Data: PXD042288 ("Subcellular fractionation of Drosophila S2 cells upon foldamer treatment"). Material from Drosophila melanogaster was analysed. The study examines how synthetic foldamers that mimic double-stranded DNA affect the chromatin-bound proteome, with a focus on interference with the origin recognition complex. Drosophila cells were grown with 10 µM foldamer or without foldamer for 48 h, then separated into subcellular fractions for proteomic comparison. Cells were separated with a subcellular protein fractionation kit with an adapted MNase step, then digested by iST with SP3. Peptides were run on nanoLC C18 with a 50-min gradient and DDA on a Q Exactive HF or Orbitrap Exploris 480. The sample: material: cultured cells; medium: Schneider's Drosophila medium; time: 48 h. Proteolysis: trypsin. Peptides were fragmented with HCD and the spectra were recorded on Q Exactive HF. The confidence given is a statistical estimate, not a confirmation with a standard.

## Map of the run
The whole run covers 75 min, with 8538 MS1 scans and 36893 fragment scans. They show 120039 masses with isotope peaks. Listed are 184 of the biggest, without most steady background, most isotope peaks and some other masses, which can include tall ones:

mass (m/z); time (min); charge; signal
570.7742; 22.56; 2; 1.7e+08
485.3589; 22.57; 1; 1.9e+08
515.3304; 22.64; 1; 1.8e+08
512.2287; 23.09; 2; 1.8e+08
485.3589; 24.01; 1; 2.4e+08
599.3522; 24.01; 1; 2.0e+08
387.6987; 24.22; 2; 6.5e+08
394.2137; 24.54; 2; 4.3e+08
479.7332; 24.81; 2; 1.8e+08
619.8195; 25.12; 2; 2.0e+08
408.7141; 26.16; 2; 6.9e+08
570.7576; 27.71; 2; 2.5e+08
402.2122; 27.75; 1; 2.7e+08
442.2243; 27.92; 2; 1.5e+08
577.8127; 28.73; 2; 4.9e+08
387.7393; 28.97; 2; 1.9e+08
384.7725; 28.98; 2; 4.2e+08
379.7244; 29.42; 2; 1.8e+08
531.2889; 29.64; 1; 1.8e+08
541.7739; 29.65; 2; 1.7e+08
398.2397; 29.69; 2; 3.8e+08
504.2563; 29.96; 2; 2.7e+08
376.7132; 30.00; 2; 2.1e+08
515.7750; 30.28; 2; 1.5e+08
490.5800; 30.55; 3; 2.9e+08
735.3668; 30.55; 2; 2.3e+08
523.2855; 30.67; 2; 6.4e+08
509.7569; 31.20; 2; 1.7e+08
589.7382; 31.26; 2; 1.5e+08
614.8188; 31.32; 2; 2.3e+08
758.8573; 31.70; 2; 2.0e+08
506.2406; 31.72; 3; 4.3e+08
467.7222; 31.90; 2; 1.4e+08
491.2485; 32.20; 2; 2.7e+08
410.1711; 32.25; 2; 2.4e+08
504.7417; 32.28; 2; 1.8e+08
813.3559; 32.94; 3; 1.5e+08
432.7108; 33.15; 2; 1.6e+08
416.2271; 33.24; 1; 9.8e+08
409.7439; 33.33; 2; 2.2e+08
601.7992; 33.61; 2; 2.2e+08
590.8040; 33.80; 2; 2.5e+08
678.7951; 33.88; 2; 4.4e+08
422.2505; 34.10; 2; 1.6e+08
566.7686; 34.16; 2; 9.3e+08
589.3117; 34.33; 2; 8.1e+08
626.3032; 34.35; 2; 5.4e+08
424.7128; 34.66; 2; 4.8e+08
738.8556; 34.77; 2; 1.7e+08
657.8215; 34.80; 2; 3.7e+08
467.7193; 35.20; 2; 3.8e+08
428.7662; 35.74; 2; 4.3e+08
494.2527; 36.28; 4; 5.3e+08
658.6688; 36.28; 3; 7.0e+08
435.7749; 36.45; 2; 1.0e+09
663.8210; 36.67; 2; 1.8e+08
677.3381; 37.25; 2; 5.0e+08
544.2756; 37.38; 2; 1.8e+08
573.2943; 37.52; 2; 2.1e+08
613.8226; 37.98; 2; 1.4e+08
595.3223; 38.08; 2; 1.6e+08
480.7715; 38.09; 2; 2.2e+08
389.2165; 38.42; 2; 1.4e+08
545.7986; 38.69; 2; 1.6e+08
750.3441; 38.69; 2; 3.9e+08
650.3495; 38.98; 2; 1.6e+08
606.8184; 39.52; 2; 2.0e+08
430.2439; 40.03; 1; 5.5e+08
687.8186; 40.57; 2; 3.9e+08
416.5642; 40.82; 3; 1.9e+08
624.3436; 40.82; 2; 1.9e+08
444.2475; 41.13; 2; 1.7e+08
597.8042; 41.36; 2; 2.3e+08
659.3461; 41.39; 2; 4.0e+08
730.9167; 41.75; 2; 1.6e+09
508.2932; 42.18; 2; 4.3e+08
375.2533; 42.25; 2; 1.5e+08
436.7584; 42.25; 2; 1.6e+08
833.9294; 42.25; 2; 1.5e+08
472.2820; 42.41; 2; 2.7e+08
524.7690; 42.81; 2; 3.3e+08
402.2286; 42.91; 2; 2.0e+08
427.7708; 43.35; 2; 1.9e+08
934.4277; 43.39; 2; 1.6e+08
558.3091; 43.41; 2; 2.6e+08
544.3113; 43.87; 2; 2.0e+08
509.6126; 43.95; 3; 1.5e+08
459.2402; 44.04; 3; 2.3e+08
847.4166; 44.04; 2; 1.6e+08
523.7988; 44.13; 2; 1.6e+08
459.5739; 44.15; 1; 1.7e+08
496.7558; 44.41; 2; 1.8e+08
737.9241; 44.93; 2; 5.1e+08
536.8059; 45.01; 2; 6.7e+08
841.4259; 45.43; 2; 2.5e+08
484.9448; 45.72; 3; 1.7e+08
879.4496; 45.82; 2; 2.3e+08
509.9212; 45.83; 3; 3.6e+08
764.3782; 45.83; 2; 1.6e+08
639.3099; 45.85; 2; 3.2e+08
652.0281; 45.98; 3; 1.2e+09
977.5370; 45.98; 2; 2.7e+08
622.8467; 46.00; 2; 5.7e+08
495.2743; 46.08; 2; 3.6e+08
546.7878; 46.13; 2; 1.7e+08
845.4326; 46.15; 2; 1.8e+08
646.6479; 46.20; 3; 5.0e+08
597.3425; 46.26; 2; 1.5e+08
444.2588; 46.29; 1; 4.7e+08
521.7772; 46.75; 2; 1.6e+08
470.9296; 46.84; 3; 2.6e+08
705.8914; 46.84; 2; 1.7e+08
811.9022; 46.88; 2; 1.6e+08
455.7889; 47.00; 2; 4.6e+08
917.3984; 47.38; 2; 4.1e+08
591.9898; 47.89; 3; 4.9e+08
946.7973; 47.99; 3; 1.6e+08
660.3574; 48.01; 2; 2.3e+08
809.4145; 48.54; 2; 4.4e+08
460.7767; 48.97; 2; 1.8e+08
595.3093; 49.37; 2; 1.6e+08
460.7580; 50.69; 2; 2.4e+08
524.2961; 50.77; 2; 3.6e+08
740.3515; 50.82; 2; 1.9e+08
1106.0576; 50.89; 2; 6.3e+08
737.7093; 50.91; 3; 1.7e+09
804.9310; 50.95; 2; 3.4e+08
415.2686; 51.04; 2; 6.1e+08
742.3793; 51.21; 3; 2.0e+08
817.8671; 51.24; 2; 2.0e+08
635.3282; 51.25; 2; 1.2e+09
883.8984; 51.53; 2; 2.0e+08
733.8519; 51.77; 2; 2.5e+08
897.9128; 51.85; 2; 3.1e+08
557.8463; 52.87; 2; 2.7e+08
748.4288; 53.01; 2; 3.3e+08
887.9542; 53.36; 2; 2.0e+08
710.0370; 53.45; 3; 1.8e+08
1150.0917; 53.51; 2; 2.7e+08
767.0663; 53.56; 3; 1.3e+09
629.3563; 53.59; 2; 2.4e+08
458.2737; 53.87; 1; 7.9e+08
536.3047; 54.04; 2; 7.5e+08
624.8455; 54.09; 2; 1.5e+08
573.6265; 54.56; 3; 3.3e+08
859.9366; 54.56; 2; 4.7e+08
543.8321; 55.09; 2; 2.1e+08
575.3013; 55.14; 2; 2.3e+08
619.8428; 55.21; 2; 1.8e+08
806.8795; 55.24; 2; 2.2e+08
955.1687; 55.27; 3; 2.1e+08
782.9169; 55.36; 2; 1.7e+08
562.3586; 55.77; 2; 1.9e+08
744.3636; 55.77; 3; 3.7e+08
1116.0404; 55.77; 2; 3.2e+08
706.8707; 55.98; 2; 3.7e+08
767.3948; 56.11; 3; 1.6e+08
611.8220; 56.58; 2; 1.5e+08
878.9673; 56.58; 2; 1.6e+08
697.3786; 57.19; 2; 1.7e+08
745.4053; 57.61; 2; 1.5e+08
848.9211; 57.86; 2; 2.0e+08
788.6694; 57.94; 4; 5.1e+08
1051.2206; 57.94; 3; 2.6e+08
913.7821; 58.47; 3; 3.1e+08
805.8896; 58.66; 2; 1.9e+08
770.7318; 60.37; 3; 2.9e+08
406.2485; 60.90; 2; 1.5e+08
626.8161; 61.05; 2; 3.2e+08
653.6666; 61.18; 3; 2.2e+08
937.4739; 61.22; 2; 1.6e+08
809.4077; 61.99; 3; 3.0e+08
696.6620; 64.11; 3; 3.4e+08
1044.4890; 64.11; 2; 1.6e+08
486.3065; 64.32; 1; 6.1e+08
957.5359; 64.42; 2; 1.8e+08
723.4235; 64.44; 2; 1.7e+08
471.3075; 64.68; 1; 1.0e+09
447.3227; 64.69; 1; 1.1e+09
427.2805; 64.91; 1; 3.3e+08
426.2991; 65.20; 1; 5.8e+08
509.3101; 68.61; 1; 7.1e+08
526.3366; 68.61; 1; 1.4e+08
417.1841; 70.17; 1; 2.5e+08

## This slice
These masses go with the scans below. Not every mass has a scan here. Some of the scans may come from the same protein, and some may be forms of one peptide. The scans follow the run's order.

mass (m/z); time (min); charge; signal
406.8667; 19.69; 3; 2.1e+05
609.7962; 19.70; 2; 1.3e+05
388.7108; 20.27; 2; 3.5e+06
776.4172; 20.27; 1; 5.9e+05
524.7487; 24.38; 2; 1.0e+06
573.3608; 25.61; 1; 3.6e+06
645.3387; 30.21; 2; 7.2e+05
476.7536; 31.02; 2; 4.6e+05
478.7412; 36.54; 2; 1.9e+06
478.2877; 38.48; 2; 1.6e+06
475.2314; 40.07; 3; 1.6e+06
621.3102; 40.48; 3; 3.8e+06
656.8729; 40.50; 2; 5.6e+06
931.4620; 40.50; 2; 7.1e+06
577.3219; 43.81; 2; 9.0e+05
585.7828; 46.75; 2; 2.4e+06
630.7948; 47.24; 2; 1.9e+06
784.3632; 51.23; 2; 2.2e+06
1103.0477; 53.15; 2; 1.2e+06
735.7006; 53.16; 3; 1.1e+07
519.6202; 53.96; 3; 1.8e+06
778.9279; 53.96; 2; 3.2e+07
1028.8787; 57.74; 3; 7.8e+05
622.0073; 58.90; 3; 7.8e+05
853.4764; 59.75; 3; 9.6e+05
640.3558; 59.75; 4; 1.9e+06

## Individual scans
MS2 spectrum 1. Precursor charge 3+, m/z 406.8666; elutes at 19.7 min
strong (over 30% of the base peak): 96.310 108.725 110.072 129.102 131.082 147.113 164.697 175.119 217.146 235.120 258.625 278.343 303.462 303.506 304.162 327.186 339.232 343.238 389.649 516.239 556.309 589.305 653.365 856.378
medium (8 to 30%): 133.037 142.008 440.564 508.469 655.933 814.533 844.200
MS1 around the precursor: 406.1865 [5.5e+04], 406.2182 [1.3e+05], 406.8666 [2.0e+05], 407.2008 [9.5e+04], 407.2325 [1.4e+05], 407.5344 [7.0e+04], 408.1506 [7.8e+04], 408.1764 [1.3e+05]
Annotated peaks:
| m/z | ion |
|---|---|
| 304.162 | y2+ |
| 516.239 | y4+ |
| 856.378 | y7+ |
| 175.119 | y1+ |
| 258.625 | y4++ |
| 235.120 | b2+ |
| 589.305 | b5+ |
| 110.072 | Imm-H |
Potential peptides: {"PHKPENPDER": 0.99}

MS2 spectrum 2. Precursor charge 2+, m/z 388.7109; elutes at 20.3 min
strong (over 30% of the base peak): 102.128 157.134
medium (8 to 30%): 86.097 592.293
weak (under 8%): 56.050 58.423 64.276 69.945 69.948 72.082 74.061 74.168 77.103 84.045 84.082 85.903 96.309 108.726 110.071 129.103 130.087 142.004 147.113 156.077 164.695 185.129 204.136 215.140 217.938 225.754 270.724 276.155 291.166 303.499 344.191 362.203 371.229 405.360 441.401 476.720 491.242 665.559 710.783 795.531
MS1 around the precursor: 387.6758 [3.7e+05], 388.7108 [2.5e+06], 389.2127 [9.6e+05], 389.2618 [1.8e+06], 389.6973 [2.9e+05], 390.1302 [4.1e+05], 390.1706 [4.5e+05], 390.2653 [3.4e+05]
Annotated peaks:
| m/z | ion |
|---|---|
| 157.134 | a2+ |
| 86.097 | Imm-L/I |
| 592.293 | y6+ |
| 362.203 | y4+ |
| 185.129 | b2+ |
| 291.166 | y3+ |
| 147.113 | y1+ |
| 129.103 | y1-H2O+ |
| 204.136 | y2+ |
| 84.082 | Imm-K-NH3 |
| 491.242 | y5+ |
| 74.061 | Imm-T |
| 130.087 | y1-NH3+ |
| 344.191 | y4-H2O+ |
| 84.045 | Imm-E-H2O |
| 215.140 | internal IT |
Potential peptides: {"AITEASGK": 0.99}

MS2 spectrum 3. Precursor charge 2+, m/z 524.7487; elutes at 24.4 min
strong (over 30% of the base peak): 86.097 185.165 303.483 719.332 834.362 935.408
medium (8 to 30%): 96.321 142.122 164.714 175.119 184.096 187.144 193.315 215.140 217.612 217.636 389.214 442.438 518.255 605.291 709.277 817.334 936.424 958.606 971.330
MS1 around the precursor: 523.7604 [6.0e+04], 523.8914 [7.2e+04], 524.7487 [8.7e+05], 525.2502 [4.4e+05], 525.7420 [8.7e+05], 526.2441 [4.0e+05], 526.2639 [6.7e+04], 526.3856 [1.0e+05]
Annotated peaks:
| m/z | ion |
|---|---|
| 86.097 | Imm-L/I |
| 834.362 | y7+ |
| 719.332 | y6+ |
| 935.408 | y8+ |
| 215.140 | b2+ |
| 187.144 | a2+ |
| 605.291 | y5+ |
| 817.334 | y7-NH3+ |
| 518.255 | y4+ |
| 175.119 | y1+ |
| 389.214 | y3+ |
Potential peptides: {"LTDNSEVDR": 0.99}

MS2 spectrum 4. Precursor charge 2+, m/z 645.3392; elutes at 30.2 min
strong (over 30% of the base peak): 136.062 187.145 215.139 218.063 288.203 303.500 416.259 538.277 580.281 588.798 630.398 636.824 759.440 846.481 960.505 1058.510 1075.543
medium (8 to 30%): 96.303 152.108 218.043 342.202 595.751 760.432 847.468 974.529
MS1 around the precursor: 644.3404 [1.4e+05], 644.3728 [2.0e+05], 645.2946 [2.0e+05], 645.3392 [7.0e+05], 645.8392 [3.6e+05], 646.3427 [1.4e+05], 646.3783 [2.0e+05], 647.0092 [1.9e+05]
Relative to scan 3, the neutral mass is about 241.18 Da heavier. Shared peaks include that scan's b2+. Moved by the same mass: that scan's y3+ to 630.398 (y5+ here), y4+ to 759.440 (y6+ here), y5+ to 846.481 (y7+ here), y6+ to 960.505 (y8+ here), y7+ to 1075.543 (y9+ here).
Annotated peaks:
| m/z | ion |
|---|---|
| 1075.543 | y9+ |
| 588.798 | y10++ |
| 187.145 | a2+ |
| 1058.510 | y9-NH3+ |
| 960.505 | y8+ |
| 215.139 | b2+ |
| 630.398 | y5+ |
| 759.440 | y6+ |
| 538.277 | y9++ |
| 846.481 | y7+ |
| 636.824 | parent-NH3++ |
| 580.281 | y10-NH3++ |
Potential peptides: {"LTDNSEVDRLK": 0.99}

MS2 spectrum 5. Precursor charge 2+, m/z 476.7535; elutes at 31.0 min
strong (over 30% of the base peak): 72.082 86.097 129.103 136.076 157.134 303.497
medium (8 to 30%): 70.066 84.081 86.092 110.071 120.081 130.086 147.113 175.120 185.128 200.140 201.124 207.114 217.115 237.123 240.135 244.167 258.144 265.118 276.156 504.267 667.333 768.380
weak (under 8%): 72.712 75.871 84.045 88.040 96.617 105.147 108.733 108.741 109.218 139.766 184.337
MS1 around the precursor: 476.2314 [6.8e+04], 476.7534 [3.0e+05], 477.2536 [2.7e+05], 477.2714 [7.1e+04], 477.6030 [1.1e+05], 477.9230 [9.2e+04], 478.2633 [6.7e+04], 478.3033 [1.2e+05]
Annotated peaks:
| m/z | ion |
|---|---|
| 86.097 | Imm-L/I |
| 157.134 | a2+ |
| 129.103 | y1-H2O+ |
| 72.082 | Imm-V |
| 136.076 | Imm-Y |
| 147.113 | y1+ |
| 768.380 | y6+ |
| 185.128 | b2+ |
| 504.267 | y4+ |
| 237.123 | internal TY-CO |
| 84.081 | Imm-K-NH3 |
| 130.086 | y1-NH3+ |
| 265.118 | internal TY |
| 667.333 | y5+ |
| 258.144 | y2-H2O+ |
| 276.156 | y2+ |
| 84.045 | Imm-E-H2O |
Potential peptides: {"ALTYVEEK": 0.60, "ALYETVEK": 0.35}
Another sequence also explains some of the peaks.

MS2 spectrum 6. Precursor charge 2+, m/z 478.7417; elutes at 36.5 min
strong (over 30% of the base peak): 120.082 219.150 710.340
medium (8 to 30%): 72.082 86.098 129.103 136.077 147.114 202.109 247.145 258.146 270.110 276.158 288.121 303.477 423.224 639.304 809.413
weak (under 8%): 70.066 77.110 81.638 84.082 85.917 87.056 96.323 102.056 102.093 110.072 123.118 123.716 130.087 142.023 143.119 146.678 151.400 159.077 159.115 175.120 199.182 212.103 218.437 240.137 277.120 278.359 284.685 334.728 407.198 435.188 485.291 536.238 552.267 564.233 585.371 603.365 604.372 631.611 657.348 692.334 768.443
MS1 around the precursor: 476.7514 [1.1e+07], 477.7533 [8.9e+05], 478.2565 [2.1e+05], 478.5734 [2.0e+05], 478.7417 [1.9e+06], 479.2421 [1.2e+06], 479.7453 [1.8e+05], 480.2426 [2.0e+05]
Annotated peaks:
| m/z | ion |
|---|---|
| 120.082 | Imm-F |
| 219.150 | a2+ |
| 710.340 | y6+ |
| 72.082 | Imm-V |
| 247.145 | b2+ |
| 639.304 | y5+ |
| 423.224 | y3+ |
| 147.114 | y1+ |
| 258.146 | y2-H2O+ |
| 288.121 | internal ASE |
| 809.413 | y7+ |
| 276.158 | y2+ |
| 129.103 | y1-H2O+ |
| 270.110 | internal ASE-H2O |
| 159.077 | internal AS |
| 84.082 | Imm-K-NH3 |
| 277.120 | internal EF |
| 692.334 | y6-H2O+ |
| 435.188 | internal ASEF |
| 130.087 | y1-NH3+ |
| 552.267 | y4+ |
| 102.056 | Imm-E |
Potential peptides: {"FVASEFEK": 0.99}

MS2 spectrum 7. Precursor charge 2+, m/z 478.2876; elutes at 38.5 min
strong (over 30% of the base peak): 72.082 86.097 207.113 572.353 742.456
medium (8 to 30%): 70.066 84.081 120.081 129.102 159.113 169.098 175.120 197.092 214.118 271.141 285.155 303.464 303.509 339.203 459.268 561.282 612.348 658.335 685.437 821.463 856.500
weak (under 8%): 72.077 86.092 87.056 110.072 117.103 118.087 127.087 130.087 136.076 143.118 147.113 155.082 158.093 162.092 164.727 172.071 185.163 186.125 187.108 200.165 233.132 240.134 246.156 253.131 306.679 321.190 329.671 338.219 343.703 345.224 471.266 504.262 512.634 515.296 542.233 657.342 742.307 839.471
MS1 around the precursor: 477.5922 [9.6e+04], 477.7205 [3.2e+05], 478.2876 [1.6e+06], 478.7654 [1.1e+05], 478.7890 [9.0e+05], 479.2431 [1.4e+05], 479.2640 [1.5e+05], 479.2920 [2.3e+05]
Annotated peaks:
| m/z | ion |
|---|---|
| 572.353 | y5+ |
| 72.082 | Imm-V |
| 742.456 | y7+ |
| 86.097 | Imm-L/I |
| 459.268 | y4+ |
| 271.141 | b3+ |
| 214.118 | b2+ |
| 856.500 | y8+ |
| 175.120 | y1+ |
| 685.437 | y6+ |
| 197.092 | b2-NH3+ |
| 285.155 | internal NGI |
| 253.131 | b3-H2O+ |
| 246.156 | y2+ |
| 172.071 | internal NG |
| 345.224 | y3+ |
| 839.471 | y8-NH3+ |
| 87.056 | Imm-N |
| 186.125 | a2+ |
| 158.093 | y1-NH3+ |
Potential peptides: {"VNGILNVAR": 0.99}

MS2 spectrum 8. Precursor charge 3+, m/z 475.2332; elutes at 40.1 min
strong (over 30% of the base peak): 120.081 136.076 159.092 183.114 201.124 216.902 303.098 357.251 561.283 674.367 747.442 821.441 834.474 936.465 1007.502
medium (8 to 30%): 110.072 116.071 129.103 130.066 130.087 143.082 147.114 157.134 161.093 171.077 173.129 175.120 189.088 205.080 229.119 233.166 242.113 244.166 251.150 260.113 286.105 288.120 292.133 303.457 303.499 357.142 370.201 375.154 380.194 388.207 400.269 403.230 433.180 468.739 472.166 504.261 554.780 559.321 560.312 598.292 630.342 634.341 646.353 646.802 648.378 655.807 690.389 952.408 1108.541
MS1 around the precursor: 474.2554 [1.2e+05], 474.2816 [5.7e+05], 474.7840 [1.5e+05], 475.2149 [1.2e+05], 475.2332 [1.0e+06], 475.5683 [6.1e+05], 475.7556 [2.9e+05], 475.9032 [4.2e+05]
Annotated peaks:
| m/z | ion |
|---|---|
| 561.283 | y4+ |
| 936.465 | y7+ |
| 821.441 | y6+ |
| 674.367 | y5+ |
| 1007.502 | y8+ |
| 201.124 | a2+ |
| 120.081 | Imm-F |
| 229.119 | b2+ |
| 655.807 | y11++ |
| 147.114 | y1+ |
| 129.103 | y1-H2O+ |
| 189.088 | internal ST |
| 646.802 | y11-H2O++ |
| 244.166 | y2+ |
| 598.292 | y10++ |
| 161.093 | internal ST-CO |
| 171.077 | internal ST-H2O |
| 130.087 | y1-NH3+ |
| 288.120 | internal TAD |
| 400.269 | y3+ |
| 554.780 | y9++ |
| 375.154 | internal DSTA |
| 1108.541 | y9+ |
| 468.739 | y7++ |
| 504.261 | y8++ |
Potential peptides: {"LDSTADFIC[+58.0055]RPK": 0.90}

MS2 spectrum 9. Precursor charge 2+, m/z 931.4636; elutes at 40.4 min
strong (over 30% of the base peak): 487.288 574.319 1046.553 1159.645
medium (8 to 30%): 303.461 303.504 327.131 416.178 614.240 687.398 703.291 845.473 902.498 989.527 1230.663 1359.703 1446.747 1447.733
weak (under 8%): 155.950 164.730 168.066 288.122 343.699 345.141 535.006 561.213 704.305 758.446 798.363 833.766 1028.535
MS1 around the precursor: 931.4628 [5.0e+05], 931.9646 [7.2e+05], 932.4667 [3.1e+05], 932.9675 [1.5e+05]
Annotated peaks:
| m/z | ion |
|---|---|
| 1046.553 | y12+ |
| 1159.645 | y13+ |
| 487.288 | y5+ |
| 574.319 | y6+ |
| 1230.663 | y14+ |
| 989.527 | y11+ |
| 902.498 | y10+ |
| 1446.747 | y16+ |
| 614.240 | b7-H2O+ |
| 703.291 | b8+ |
| 1359.703 | y15+ |
| 687.398 | y7+ |
| 327.131 | b4-H2O+ |
| 416.178 | b5+ |
| 845.473 | y9+ |
| 1028.535 | y12-H2O+ |
| 758.446 | y8+ |
| 798.363 | b9-H2O+ |
| 288.122 | internal ASE |
| 345.141 | b4+ |
Potential peptides: {"AASDASEALGSGSALSPTAAK": 0.99}

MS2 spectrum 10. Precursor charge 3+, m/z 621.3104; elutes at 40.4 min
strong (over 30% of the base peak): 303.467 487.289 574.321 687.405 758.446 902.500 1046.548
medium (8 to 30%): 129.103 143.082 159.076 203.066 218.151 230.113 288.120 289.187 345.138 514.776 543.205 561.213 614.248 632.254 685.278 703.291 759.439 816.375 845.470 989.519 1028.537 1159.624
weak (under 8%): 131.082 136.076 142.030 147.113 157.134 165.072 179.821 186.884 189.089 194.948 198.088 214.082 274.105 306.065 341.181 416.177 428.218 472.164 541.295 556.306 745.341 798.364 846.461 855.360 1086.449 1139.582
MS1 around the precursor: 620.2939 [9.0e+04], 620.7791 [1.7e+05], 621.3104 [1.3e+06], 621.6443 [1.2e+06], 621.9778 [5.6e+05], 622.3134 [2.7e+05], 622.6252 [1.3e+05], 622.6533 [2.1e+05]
The same neutral mass as scan 9, at another charge and at about the same time. Shared peaks include scan 9's y6+, y7+, y8+, y9+, y10+, y11+, y12+ and y13+.
Annotated peaks:
| m/z | ion |
|---|---|
| 574.321 | y6+ |
| 687.405 | y7+ |
| 487.289 | y5+ |
| 1046.548 | y12+ |
| 758.446 | y8+ |
| 902.500 | y10+ |
| 703.291 | b8+ |
| 143.082 | b2+ |
| 1028.537 | y12-H2O+ |
| 685.278 | b8-H2O+ |
| 632.254 | b7+ |
| 989.519 | y11+ |
| 288.120 | internal ASE |
| 845.470 | y9+ |
| 129.103 | y1-H2O+ |
| 614.248 | b7-H2O+ |
| 289.187 | y3+ |
| 230.113 | b3+ |
| 816.375 | b9+ |
| 345.138 | b4+ |
| 203.066 | internal SD |
| 1159.624 | y13+ |
| 218.151 | y2+ |
| 514.776 | y12-H2O++ |
| 159.076 | internal AS |
| 274.105 | internal ASD |
| 416.177 | b5+ |
| 147.113 | y1+ |
| 556.306 | y6-H2O+ |
| 341.181 | internal PTAA |
| 798.364 | b9-H2O+ |
| 131.082 | internal AS-CO |
Potential peptides: {"AASDASEALGSGSALSPTAAK": 0.99}

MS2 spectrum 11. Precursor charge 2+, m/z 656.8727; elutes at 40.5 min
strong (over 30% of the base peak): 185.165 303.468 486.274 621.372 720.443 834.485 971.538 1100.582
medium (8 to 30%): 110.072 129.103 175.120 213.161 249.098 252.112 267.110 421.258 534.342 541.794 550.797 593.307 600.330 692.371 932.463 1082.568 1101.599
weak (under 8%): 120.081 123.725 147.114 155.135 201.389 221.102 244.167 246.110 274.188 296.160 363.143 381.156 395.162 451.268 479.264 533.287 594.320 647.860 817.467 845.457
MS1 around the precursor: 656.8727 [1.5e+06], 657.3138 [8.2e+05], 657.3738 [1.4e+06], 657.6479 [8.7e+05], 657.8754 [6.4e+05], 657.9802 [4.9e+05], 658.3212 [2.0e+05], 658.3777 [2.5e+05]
Annotated peaks:
| m/z | ion |
|---|---|
| 834.485 | y7+ |
| 621.372 | y5+ |
| 1100.582 | y9+ |
| 720.443 | y6+ |
| 486.274 | y8++ |
| 971.538 | y8+ |
| 185.165 | a2+ |
| 110.072 | Imm-H |
| 213.161 | b2+ |
| 541.794 | y9-H2O++ |
| 175.120 | y1+ |
| 550.797 | y9++ |
| 267.110 | internal EH |
| 249.098 | internal EH-H2O |
| 593.307 | b5+ |
| 600.330 | y10++ |
| 534.342 | y4+ |
| 421.258 | y3+ |
| 692.371 | b6+ |
| 1082.568 | y9-H2O+ |
| 252.112 | internal HN |
| 647.860 | parent-H2O++ |
| 451.268 | a4+ |
| 120.081 | Imm-F |
| 817.467 | y7-NH3+ |
| 479.264 | b4+ |
| 363.143 | internal EHN-H2O |
| 381.156 | internal EHN |
| 274.188 | y2+ |
Potential peptides: {"LVEHNVSIFVR": 0.99}

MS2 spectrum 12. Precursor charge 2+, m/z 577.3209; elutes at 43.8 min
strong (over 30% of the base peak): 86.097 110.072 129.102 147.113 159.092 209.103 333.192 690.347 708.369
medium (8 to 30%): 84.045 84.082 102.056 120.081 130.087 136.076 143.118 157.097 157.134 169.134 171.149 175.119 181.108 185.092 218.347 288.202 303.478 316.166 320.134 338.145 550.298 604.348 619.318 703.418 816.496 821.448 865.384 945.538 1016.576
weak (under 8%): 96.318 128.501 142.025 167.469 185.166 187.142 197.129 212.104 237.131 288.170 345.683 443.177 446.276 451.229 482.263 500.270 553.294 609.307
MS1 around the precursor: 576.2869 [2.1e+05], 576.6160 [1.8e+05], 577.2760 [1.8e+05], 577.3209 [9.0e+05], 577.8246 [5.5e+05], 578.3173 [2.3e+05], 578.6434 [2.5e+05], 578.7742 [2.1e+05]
Annotated peaks:
| m/z | ion |
|---|---|
| 110.072 | Imm-H |
| 86.097 | Imm-L/I |
| 209.103 | b2+ |
| 333.192 | y2+ |
| 159.092 | Imm-W |
| 147.113 | y1+ |
| 708.369 | b7+ |
| 129.102 | y1-H2O+ |
| 821.448 | b8+ |
| 130.087 | y1-NH3+ |
| 181.108 | a2+ |
| 84.082 | Imm-K-NH3 |
| 945.538 | y8+ |
| 1016.576 | y9+ |
| 550.298 | b5+ |
| 338.145 | b3+ |
| 816.496 | y7+ |
| 320.134 | b3-H2O+ |
| 84.045 | Imm-E-H2O |
| 316.166 | y2-NH3+ |
| 604.348 | y5+ |
| 703.418 | y6+ |
| 102.056 | Imm-E |
| 619.318 | b6-H2O+ |
| 345.683 | b7-H2O++ |
| 446.276 | y3+ |
| 451.229 | b4+ |
Potential peptides: {"HAELVSAIWK": 0.99}

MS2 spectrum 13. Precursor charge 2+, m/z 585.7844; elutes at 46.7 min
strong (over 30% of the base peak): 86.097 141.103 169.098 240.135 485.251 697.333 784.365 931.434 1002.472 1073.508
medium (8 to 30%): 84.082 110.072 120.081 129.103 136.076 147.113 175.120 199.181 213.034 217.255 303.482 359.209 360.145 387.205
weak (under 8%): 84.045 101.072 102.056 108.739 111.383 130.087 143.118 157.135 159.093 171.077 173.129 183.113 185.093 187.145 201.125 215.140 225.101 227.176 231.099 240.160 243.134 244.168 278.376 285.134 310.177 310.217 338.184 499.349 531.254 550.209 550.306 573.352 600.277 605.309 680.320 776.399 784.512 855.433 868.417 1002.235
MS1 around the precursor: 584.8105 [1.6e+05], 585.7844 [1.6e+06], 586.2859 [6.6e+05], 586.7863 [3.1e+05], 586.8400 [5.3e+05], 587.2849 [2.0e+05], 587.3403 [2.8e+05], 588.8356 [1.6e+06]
Annotated peaks:
| m/z | ion |
|---|---|
| 1002.472 | y8+ |
| 169.098 | b2+ |
| 141.103 | a2+ |
| 784.365 | y6+ |
| 1073.508 | y9+ |
| 931.434 | y7+ |
| 240.135 | b3+ |
| 697.333 | y5+ |
| 485.251 | y3+ |
| 175.120 | y1+ |
| 120.081 | Imm-F |
| 136.076 | Imm-Y |
| 359.209 | a4+ |
| 387.205 | b4+ |
| 600.277 | y4+ |
| 185.093 | internal SP |
| 338.184 | y2+ |
Potential peptides: {"PAAFSPDFYR": 0.99}

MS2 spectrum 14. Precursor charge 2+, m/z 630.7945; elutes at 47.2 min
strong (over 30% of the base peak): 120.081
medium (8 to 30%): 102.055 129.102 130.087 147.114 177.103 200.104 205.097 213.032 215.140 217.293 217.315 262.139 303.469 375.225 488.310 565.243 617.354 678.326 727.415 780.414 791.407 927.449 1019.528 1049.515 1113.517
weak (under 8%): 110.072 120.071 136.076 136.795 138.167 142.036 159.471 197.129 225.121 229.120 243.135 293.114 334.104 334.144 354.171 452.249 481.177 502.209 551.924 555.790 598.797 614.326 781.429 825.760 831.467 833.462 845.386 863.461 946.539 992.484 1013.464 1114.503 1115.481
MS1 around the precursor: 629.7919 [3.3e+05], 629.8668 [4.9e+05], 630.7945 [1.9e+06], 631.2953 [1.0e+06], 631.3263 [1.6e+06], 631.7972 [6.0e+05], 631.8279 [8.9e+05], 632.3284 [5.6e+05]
Annotated peaks:
| m/z | ion |
|---|---|
| 120.081 | Imm-F |
| 1113.517 | y9+ |
| 147.114 | y1+ |
| 262.139 | y2+ |
| 780.414 | y6+ |
| 215.140 | internal EL-CO |
| 1049.515 | y9-CH4SO+ |
| 205.097 | b2+ |
| 488.310 | y4+ |
| 375.225 | y3+ |
| 130.087 | y1-NH3+ |
| 927.449 | y7+ |
| 102.055 | Imm-E |
| 129.102 | y1-H2O+ |
| 617.354 | y5+ |
| 177.103 | a2+ |
| 334.144 | b3+ |
| 598.797 | parent-CH4SO++ |
| 481.177 | b4+ |
| 136.076 | Imm-Y |
| 243.135 | internal EL |
| 293.114 | internal YE |
| 229.120 | internal LD |
Potential peptides: {"FGEM[+15.9949]YELLDK": 0.99}

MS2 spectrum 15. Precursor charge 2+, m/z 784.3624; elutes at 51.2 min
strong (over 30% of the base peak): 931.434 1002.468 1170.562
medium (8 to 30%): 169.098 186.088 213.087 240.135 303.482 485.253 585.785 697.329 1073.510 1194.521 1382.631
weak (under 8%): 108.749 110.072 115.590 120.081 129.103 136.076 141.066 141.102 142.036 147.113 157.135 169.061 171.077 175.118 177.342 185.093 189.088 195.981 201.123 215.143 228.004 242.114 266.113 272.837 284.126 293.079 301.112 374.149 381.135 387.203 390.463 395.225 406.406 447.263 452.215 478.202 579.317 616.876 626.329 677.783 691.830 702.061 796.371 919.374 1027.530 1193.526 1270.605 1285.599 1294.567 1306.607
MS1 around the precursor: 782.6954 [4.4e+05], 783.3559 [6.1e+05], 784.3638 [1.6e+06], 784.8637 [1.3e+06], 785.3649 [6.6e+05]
Against scan 13, the neutral mass is about 397.16 Da heavier. The peaks in common include scan 13's y1+, y3+, y5+, y7+, y8+ and y9+.
Annotated peaks:
| m/z | ion |
|---|---|
| 1170.562 | y10+ |
| 931.434 | y7+ |
| 1002.468 | y8+ |
| 213.087 | internal PD |
| 585.785 | y10++ |
| 186.088 | b2+ |
| 697.329 | y5+ |
| 1073.510 | y9+ |
| 240.135 | internal PAA |
| 485.253 | y3+ |
| 1382.631 | y12+ |
| 169.098 | internal PA |
| 169.061 | b2-NH3+ |
| 452.215 | internal PDPAA |
| 1285.599 | y11+ |
| 387.203 | internal PAAF |
| 185.093 | internal SP |
| 141.102 | internal PA-CO |
| 691.830 | y12++ |
| 136.076 | Imm-Y |
| 284.126 | internal DPA |
| 120.081 | Imm-F |
| 478.202 | b5-NH3+ |
| 175.118 | y1+ |
| 266.113 | b3-NH3+ |
Potential peptides: {"ANPDPAAFSPDFYR": 0.99}

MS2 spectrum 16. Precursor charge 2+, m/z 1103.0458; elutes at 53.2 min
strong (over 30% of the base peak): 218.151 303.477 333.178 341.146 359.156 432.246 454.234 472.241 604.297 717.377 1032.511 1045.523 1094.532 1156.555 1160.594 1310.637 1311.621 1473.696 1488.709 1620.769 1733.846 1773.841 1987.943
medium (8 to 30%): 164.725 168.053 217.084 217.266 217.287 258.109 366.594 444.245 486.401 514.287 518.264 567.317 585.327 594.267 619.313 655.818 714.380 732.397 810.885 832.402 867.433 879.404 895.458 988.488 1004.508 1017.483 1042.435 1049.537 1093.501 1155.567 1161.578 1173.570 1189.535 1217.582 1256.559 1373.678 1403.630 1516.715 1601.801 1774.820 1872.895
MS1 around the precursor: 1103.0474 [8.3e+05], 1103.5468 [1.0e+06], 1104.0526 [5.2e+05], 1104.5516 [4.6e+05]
Annotated peaks:
| m/z | ion |
|---|---|
| 1310.637 | y13+ |
| 1045.523 | y11+ |
| 218.151 | y2+ |
| 1620.769 | y15+ |
| 717.377 | y7+ |
| 1473.696 | y14+ |
| 1488.709 | b14+ |
| 604.297 | y6+ |
| 359.156 | b4+ |
| 333.178 | y3+ |
| 454.234 | b5-H2O+ |
| 472.241 | b5+ |
| 1156.555 | y12-NH3+ |
| 1160.594 | b10+ |
| 1987.943 | b19+ |
| 1733.846 | y16+ |
| 1032.511 | b9+ |
| 1773.841 | b17+ |
| 432.246 | y4+ |
| 1094.532 | parent-NH3++ |
| 341.146 | b4-H2O+ |
| 444.245 | a5+ |
| 1601.801 | b15+ |
| 832.402 | y8+ |
| 585.327 | b6+ |
| 1173.570 | y12+ |
| 1373.678 | b13+ |
| 867.433 | y16++ |
| 988.488 | y10+ |
| 810.885 | y15++ |
| 732.397 | b7+ |
| 1872.895 | b18+ |
| 567.317 | b6-H2O+ |
| 1155.567 | y12-H2O+ |
| 714.380 | b7-H2O+ |
| 895.458 | b8+ |
| 1217.582 | b11+ |
| 655.818 | y13++ |
| 258.109 | b3+ |
| 217.084 | internal DT |
Potential peptides: {"AADTILFYHQGGVDIGDVDAK": 0.99}

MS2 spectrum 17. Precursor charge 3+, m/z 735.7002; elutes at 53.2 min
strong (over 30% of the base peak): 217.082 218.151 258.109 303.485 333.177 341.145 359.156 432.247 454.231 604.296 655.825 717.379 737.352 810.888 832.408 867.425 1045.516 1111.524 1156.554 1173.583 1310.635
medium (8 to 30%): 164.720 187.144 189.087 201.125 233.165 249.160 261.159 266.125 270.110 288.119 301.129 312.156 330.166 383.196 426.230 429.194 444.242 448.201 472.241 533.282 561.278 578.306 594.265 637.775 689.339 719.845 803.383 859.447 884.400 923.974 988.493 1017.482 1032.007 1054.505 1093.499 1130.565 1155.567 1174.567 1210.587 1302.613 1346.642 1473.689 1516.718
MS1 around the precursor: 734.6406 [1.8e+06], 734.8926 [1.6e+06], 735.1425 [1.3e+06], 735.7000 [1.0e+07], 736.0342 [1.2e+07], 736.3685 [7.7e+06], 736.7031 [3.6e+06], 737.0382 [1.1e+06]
The same neutral mass as scan 16, at another charge and at about the same time. Shared peaks include scan 16's y10+, y11+, y12+, y13+, y13++, y14+, y15++ and y16++.
Annotated peaks:
| m/z | ion |
|---|---|
| 1045.516 | y11+ |
| 1156.554 | y12-NH3+ |
| 341.145 | b4-H2O+ |
| 867.425 | y16++ |
| 218.151 | y2+ |
| 655.825 | y13++ |
| 717.379 | y7+ |
| 604.296 | y6+ |
| 359.156 | b4+ |
| 832.408 | y8+ |
| 1173.583 | y12+ |
| 1310.635 | y13+ |
| 333.177 | y3+ |
| 432.247 | y4+ |
| 454.231 | b5-H2O+ |
| 258.109 | b3+ |
| 737.352 | y14++ |
| 810.888 | y15++ |
| 217.082 | internal DT |
| 261.159 | internal LF |
| 312.156 | internal DTI-H2O |
| 923.974 | y17++ |
| 1032.007 | y19++ |
| 472.241 | b5+ |
| 233.165 | internal LF-CO |
| 988.493 | y10+ |
| 301.129 | internal YH |
| 266.125 | internal HQ |
| 288.119 | internal ADT |
| 270.110 | internal ADT-H2O |
| 201.125 | y2-NH3+ |
| 448.201 | internal FYH |
| 1155.567 | y12-H2O+ |
| 1473.689 | y14+ |
| 330.166 | internal DTI |
| 189.087 | internal DT-CO |
Potential peptides: {"AADTILFYHQGGVDIGDVDAK": 0.99}

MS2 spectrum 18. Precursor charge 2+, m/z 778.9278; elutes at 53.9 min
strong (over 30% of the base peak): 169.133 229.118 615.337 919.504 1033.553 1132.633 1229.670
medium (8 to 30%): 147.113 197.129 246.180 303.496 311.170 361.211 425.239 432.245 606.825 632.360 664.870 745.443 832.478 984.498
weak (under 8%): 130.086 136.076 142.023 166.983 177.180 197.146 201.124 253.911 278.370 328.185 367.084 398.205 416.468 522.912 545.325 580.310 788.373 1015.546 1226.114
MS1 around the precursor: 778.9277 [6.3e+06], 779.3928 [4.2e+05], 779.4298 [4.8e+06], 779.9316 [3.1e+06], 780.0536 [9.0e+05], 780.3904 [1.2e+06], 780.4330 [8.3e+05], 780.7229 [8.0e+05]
Annotated peaks:
| m/z | ion |
|---|---|
| 1033.553 | y10+ |
| 1229.670 | y12+ |
| 615.337 | y12++ |
| 229.118 | b2+ |
| 169.133 | internal VP-CO |
| 1132.633 | y11+ |
| 919.504 | y9+ |
| 197.129 | internal VP |
| 632.360 | y6+ |
| 832.478 | y8+ |
| 246.180 | y2+ |
| 311.170 | internal PVN |
| 745.443 | y7+ |
| 147.113 | y1+ |
| 664.870 | y13++ |
| 361.211 | y3+ |
| 425.239 | b4+ |
| 432.245 | y4+ |
| 606.825 | y12-NH3++ |
| 545.325 | y5+ |
| 1015.546 | y10-H2O+ |
| 328.185 | b3+ |
| 201.124 | a2+ |
| 398.205 | internal PVNS |
| 130.086 | y1-NH3+ |
Potential peptides: {"LDVPVNSSLSLADVK": 0.99}

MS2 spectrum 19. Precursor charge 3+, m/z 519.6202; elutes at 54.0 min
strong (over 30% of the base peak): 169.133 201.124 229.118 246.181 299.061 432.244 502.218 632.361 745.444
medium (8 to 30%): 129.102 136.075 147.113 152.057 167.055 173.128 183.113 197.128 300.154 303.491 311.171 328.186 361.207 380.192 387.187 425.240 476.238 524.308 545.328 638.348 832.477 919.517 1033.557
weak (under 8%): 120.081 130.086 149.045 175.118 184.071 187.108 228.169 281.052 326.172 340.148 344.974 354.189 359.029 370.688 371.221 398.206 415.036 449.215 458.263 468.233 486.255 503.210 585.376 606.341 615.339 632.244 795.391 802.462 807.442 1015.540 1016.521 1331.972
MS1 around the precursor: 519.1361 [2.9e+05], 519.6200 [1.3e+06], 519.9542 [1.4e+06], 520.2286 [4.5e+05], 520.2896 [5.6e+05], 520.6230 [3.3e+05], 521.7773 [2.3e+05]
The same neutral mass as scan 18, in a different charge state and at about the same time. Recurring here: scan 18's y3+, y4+, y5+, y6+, y7+, y8+, y10+ and y12++.
Annotated peaks:
| m/z | ion |
|---|---|
| 632.361 | y6+ |
| 229.118 | b2+ |
| 246.181 | y2+ |
| 745.444 | y7+ |
| 201.124 | a2+ |
| 169.133 | internal VP-CO |
| 432.244 | y4+ |
| 311.171 | internal PVN |
| 197.128 | internal VP |
| 832.477 | y8+ |
| 545.328 | y5+ |
| 1033.557 | y10+ |
| 147.113 | y1+ |
| 425.240 | b4+ |
| 387.187 | internal SLAD |
| 129.102 | y1-H2O+ |
| 524.308 | b5+ |
| 361.207 | y3+ |
| 328.186 | b3+ |
| 300.154 | internal LAD |
| 638.348 | b6+ |
| 130.086 | y1-NH3+ |
| 398.206 | internal PVNS |
| 795.391 | b8-NH3+ |
| 1015.540 | y10-H2O+ |
| 228.169 | y2-H2O+ |
| 615.339 | y12++ |
| 1016.521 | y10-NH3+ |
Potential peptides: {"LDVPVNSSLSLADVK": 0.90}

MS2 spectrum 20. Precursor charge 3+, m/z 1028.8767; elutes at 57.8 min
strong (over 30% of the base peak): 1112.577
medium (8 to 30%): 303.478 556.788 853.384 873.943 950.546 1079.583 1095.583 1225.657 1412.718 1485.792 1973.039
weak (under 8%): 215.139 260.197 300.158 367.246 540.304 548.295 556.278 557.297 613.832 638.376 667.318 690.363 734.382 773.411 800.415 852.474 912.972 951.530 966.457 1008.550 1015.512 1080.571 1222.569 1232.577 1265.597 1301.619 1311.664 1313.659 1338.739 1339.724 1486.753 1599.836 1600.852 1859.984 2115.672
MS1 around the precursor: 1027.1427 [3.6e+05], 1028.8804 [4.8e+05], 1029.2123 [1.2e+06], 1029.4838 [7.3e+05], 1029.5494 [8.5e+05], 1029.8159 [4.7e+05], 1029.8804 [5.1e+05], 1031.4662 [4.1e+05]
Annotated peaks:
| m/z | ion |
|---|---|
| 1112.577 | y11+ |
| 1225.657 | y12+ |
| 873.943 | b16++ |
| 556.788 | y11++ |
| 1079.583 | b10+ |
| 1973.039 | b18+ |
| 1485.792 | b14+ |
| 950.546 | b9+ |
| 1311.664 | b25-NH3++ |
| 1338.739 | y13+ |
| 1015.512 | y10+ |
| 557.297 | y5-NH3+ |
| 1313.659 | b12+ |
| 1600.852 | b15+ 13C |
| 800.415 | b15++ |
| 734.382 | b14-H2O++ |
| 260.197 | y2+ |
| 367.246 | b3+ |
| 1859.984 | b17+ |
| 1599.836 | b15+ |
| 613.832 | b11++ |
| 773.411 | y7+ |
| 540.304 | b10++ |
| 300.158 | internal ADL |
Potential peptides: {"RPIPQTASVEFSTANFLLPGGQQAQADLK": 0.90}

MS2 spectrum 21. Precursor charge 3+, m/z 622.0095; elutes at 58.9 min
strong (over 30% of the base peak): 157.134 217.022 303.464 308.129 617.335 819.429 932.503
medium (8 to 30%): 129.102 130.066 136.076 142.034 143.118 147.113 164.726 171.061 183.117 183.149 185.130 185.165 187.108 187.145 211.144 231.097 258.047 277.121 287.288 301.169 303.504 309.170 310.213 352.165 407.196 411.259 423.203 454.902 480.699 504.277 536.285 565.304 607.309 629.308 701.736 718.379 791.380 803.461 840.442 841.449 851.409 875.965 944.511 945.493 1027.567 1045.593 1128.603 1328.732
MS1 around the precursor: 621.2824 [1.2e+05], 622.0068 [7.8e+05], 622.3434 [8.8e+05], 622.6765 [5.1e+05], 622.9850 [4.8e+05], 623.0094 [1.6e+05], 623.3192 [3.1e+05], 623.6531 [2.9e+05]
Annotated peaks:
| m/z | ion |
|---|---|
| 617.335 | y5+ |
| 819.429 | b7+ |
| 932.503 | b8+ |
| 308.129 | y2+ |
| 157.134 | a2+ |
| 1328.732 | y11+ |
| 718.379 | y6+ |
| 875.965 | y15++ |
| 352.165 | internal VDH |
| 185.130 | b2+ |
| 1045.593 | b9+ |
| 147.113 | y1+ |
| 840.442 | y14++ |
| 536.285 | b5+ |
| 310.213 | internal PLV |
| 309.170 | y5++ |
| 407.196 | y3+ |
| 211.144 | internal PL |
| 129.102 | y1-H2O+ |
| 1027.567 | b9-H2O+ |
| 411.259 | internal TPLV |
| 423.203 | internal AVDH |
| 183.149 | internal PL-CO |
Potential peptides: {"LAVDHPWLLTTPLVC[+58.0055]K": 0.90}

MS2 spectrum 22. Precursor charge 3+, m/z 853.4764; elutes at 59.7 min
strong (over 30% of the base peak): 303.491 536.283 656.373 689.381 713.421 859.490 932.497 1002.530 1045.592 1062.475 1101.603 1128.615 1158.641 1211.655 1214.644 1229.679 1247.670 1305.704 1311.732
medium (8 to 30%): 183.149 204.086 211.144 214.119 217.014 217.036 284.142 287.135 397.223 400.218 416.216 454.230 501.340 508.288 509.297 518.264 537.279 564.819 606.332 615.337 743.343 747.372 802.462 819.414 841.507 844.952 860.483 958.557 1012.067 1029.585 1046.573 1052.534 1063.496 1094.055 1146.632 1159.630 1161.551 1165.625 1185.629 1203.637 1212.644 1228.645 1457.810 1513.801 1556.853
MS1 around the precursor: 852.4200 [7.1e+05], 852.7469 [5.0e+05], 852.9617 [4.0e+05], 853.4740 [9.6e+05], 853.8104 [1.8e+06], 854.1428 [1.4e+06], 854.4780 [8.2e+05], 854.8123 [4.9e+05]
Against scan 21, this peptide measures about 694.40 Da heavier. Recurring here: that scan's b5+, b7+, b8+ and b9+. Shifted by that mass, divided by the ion's charge: scan 21's y1+ to 841.507 (y7+ here), y2+ to 1002.530 (y8+ here), y3+ to 1101.603 (y9+ here), y5+ to 1311.732 (y11+ here), y5++ to 656.373 (y11++ here).
Annotated peaks:
| m/z | ion |
|---|---|
| 1002.530 | y8+ |
| 1311.732 | y11+ |
| 713.421 | y6+ |
| 932.497 | b8+ |
| 1101.603 | y9+ |
| 656.373 | y11++ |
| 1045.592 | b9+ |
| 536.283 | b5+ |
| 1128.615 | b10-H2O+ |
| 1229.679 | b11-H2O+ |
| 1247.670 | b11+ |
| 1214.644 | y21-NH3++ |
| 1012.067 | y17++ |
| 508.288 | a5+ |
| 615.337 | b11-H2O++ |
| 841.507 | y7+ |
| 819.414 | b7+ |
| 1457.810 | b13+ |
| 211.144 | internal PL |
| 397.223 | internal PWL |
| 183.149 | internal PL-CO |
| 454.230 | internal PDQL |
| 501.340 | y4+ |
| 564.819 | b10-H2O++ |
| 518.264 | b5-H2O+ |
| 1146.632 | b10+ |
Potential peptides: {"LAVDHPWLLTTPLVC[+58.0055]KPDQLIK": 0.90}
Likely also present: SAQIFEAVGLGSDLVAK/2 at m/z 852.97, with b3+ 287.135, b4+ 400.218, y7+ 689.381, y8+ 802.462, y9+ 859.490, y10+ 958.557, y12+ 1158.641, y13+ 1305.704

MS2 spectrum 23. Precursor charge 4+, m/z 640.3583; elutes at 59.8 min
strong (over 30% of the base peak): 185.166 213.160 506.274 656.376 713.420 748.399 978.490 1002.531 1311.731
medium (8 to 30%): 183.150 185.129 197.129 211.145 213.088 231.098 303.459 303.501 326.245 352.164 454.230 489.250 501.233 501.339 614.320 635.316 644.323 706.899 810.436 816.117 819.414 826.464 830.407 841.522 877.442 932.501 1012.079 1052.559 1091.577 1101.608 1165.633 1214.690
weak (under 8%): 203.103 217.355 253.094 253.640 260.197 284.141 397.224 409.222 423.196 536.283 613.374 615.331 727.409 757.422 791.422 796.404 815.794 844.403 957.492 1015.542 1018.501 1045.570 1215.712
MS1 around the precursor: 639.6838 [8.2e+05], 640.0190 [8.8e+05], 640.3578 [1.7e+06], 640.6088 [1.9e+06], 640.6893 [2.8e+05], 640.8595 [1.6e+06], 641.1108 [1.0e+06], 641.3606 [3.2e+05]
Same neutral mass as scan 22, at another charge and at about the same time. The peaks in common include that scan's y4+, y6+, y7+, y8+, y9+, y11+, y11++ and y17++.
Annotated peaks:
| m/z | ion |
|---|---|
| 748.399 | y13-H2O++ |
| 713.420 | y6+ |
| 1002.531 | y8+ |
| 656.376 | y11++ |
| 1311.731 | y11+ |
| 1101.608 | y9+ |
| 932.501 | b8+ |
| 185.129 | b2+ |
| 819.414 | b7+ |
| 352.164 | internal VDH |
| 1012.079 | y17++ |
| 841.522 | y7+ |
| 501.339 | y4+ |
| 1214.690 | y10+ |
| 706.899 | y12++ |
| 454.230 | internal PDQL |
| 1045.570 | b9+ |
| 397.224 | internal PWL |
| 815.794 | y21+++ |
| 260.197 | y2+ |
| 536.283 | b5+ |
| 757.422 | y13++ |
| 791.422 | a7+ |
| 615.331 | b6-H2O+ |
| 423.196 | internal AVDH |
Potential peptides: {"LAVDHPWLLTTPLVC[+58.0055]KPDQLIK": 0.90}
Likely also present: LVLPTSSQITELEPSFR/3 at m/z 639.68, with b2+ 213.160, b3+ 326.245, y3+ 409.222, y4+ 506.274, y5+ 635.316, b8+ 826.464, y7+ 877.442, y8+ 978.490, y9+ 1091.577

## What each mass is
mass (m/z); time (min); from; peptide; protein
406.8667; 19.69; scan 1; PHKPENPDER; SD03870p (Q9VJ61)
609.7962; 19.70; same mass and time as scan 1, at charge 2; PHKPENPDER; SD03870p (Q9VJ61)
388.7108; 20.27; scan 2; AITEASGK; Acly
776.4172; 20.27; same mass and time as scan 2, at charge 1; AITEASGK; Acly
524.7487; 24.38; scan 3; LTDNSEVDR; SD03870p (Q9VJ61)
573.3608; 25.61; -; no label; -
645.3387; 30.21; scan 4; LTDNSEVDRLK; SD03870p (Q9VJ61)
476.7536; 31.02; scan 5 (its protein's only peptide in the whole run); ALTYVEEK (uncertain); CG8475, if the peptide is right (rests on one peptide)
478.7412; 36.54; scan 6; FVASEFEK; SD03870p (Q9VJ61)
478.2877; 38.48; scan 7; VNGILNVAR; SD03870p (Q9VJ61)
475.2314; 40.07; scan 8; LDSTADFIC[+58.0055]RPK; Acly
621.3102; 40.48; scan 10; AASDASEALGSGSALSPTAAK; Acly
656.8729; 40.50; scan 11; LVEHNVSIFVR; Acly
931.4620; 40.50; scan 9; AASDASEALGSGSALSPTAAK; Acly
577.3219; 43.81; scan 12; HAELVSAIWK; SD03870p (Q9VJ61)
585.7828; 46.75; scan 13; PAAFSPDFYR; SD03870p (Q9VJ61)
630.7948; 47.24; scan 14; FGEM[+15.9949]YELLDK; SD03870p (Q9VJ61)
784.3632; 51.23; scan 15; ANPDPAAFSPDFYR; SD03870p (Q9VJ61)
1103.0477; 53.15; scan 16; AADTILFYHQGGVDIGDVDAK; Acly
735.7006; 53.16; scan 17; AADTILFYHQGGVDIGDVDAK; Acly
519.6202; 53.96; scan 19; LDVPVNSSLSLADVK; Acly
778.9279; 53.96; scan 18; LDVPVNSSLSLADVK; Acly
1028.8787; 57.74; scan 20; RPIPQTASVEFSTANFLLPGGQQAQADLK; Acly
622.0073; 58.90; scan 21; LAVDHPWLLTTPLVC[+58.0055]K; Acly
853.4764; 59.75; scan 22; LAVDHPWLLTTPLVC[+58.0055]KPDQLIK; Acly
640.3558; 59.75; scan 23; LAVDHPWLLTTPLVC[+58.0055]KPDQLIK; Acly

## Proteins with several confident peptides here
- Scans 1, 3, 4, 6, 7, 12, 13, 14 and 15: 9 peptides of SD03870p (Dmel\CG10376, Q9VJ61). These scans cover residues 57-66, 117-124, 129-139, 182-191, 225-238, 297-306 and 325-333 of its 428 residues.
- Scans 2, 8, 9, 10, 11, 16, 17, 18, 19, 20, 21, 22 and 23: 9 peptides of ATP-citrate synthase (Acly, Q7KN85). These scans cover residues 5-12, 43-64, 128-148, 152-166, 222-233, 370-380 and 424-473 of its 1112 residues.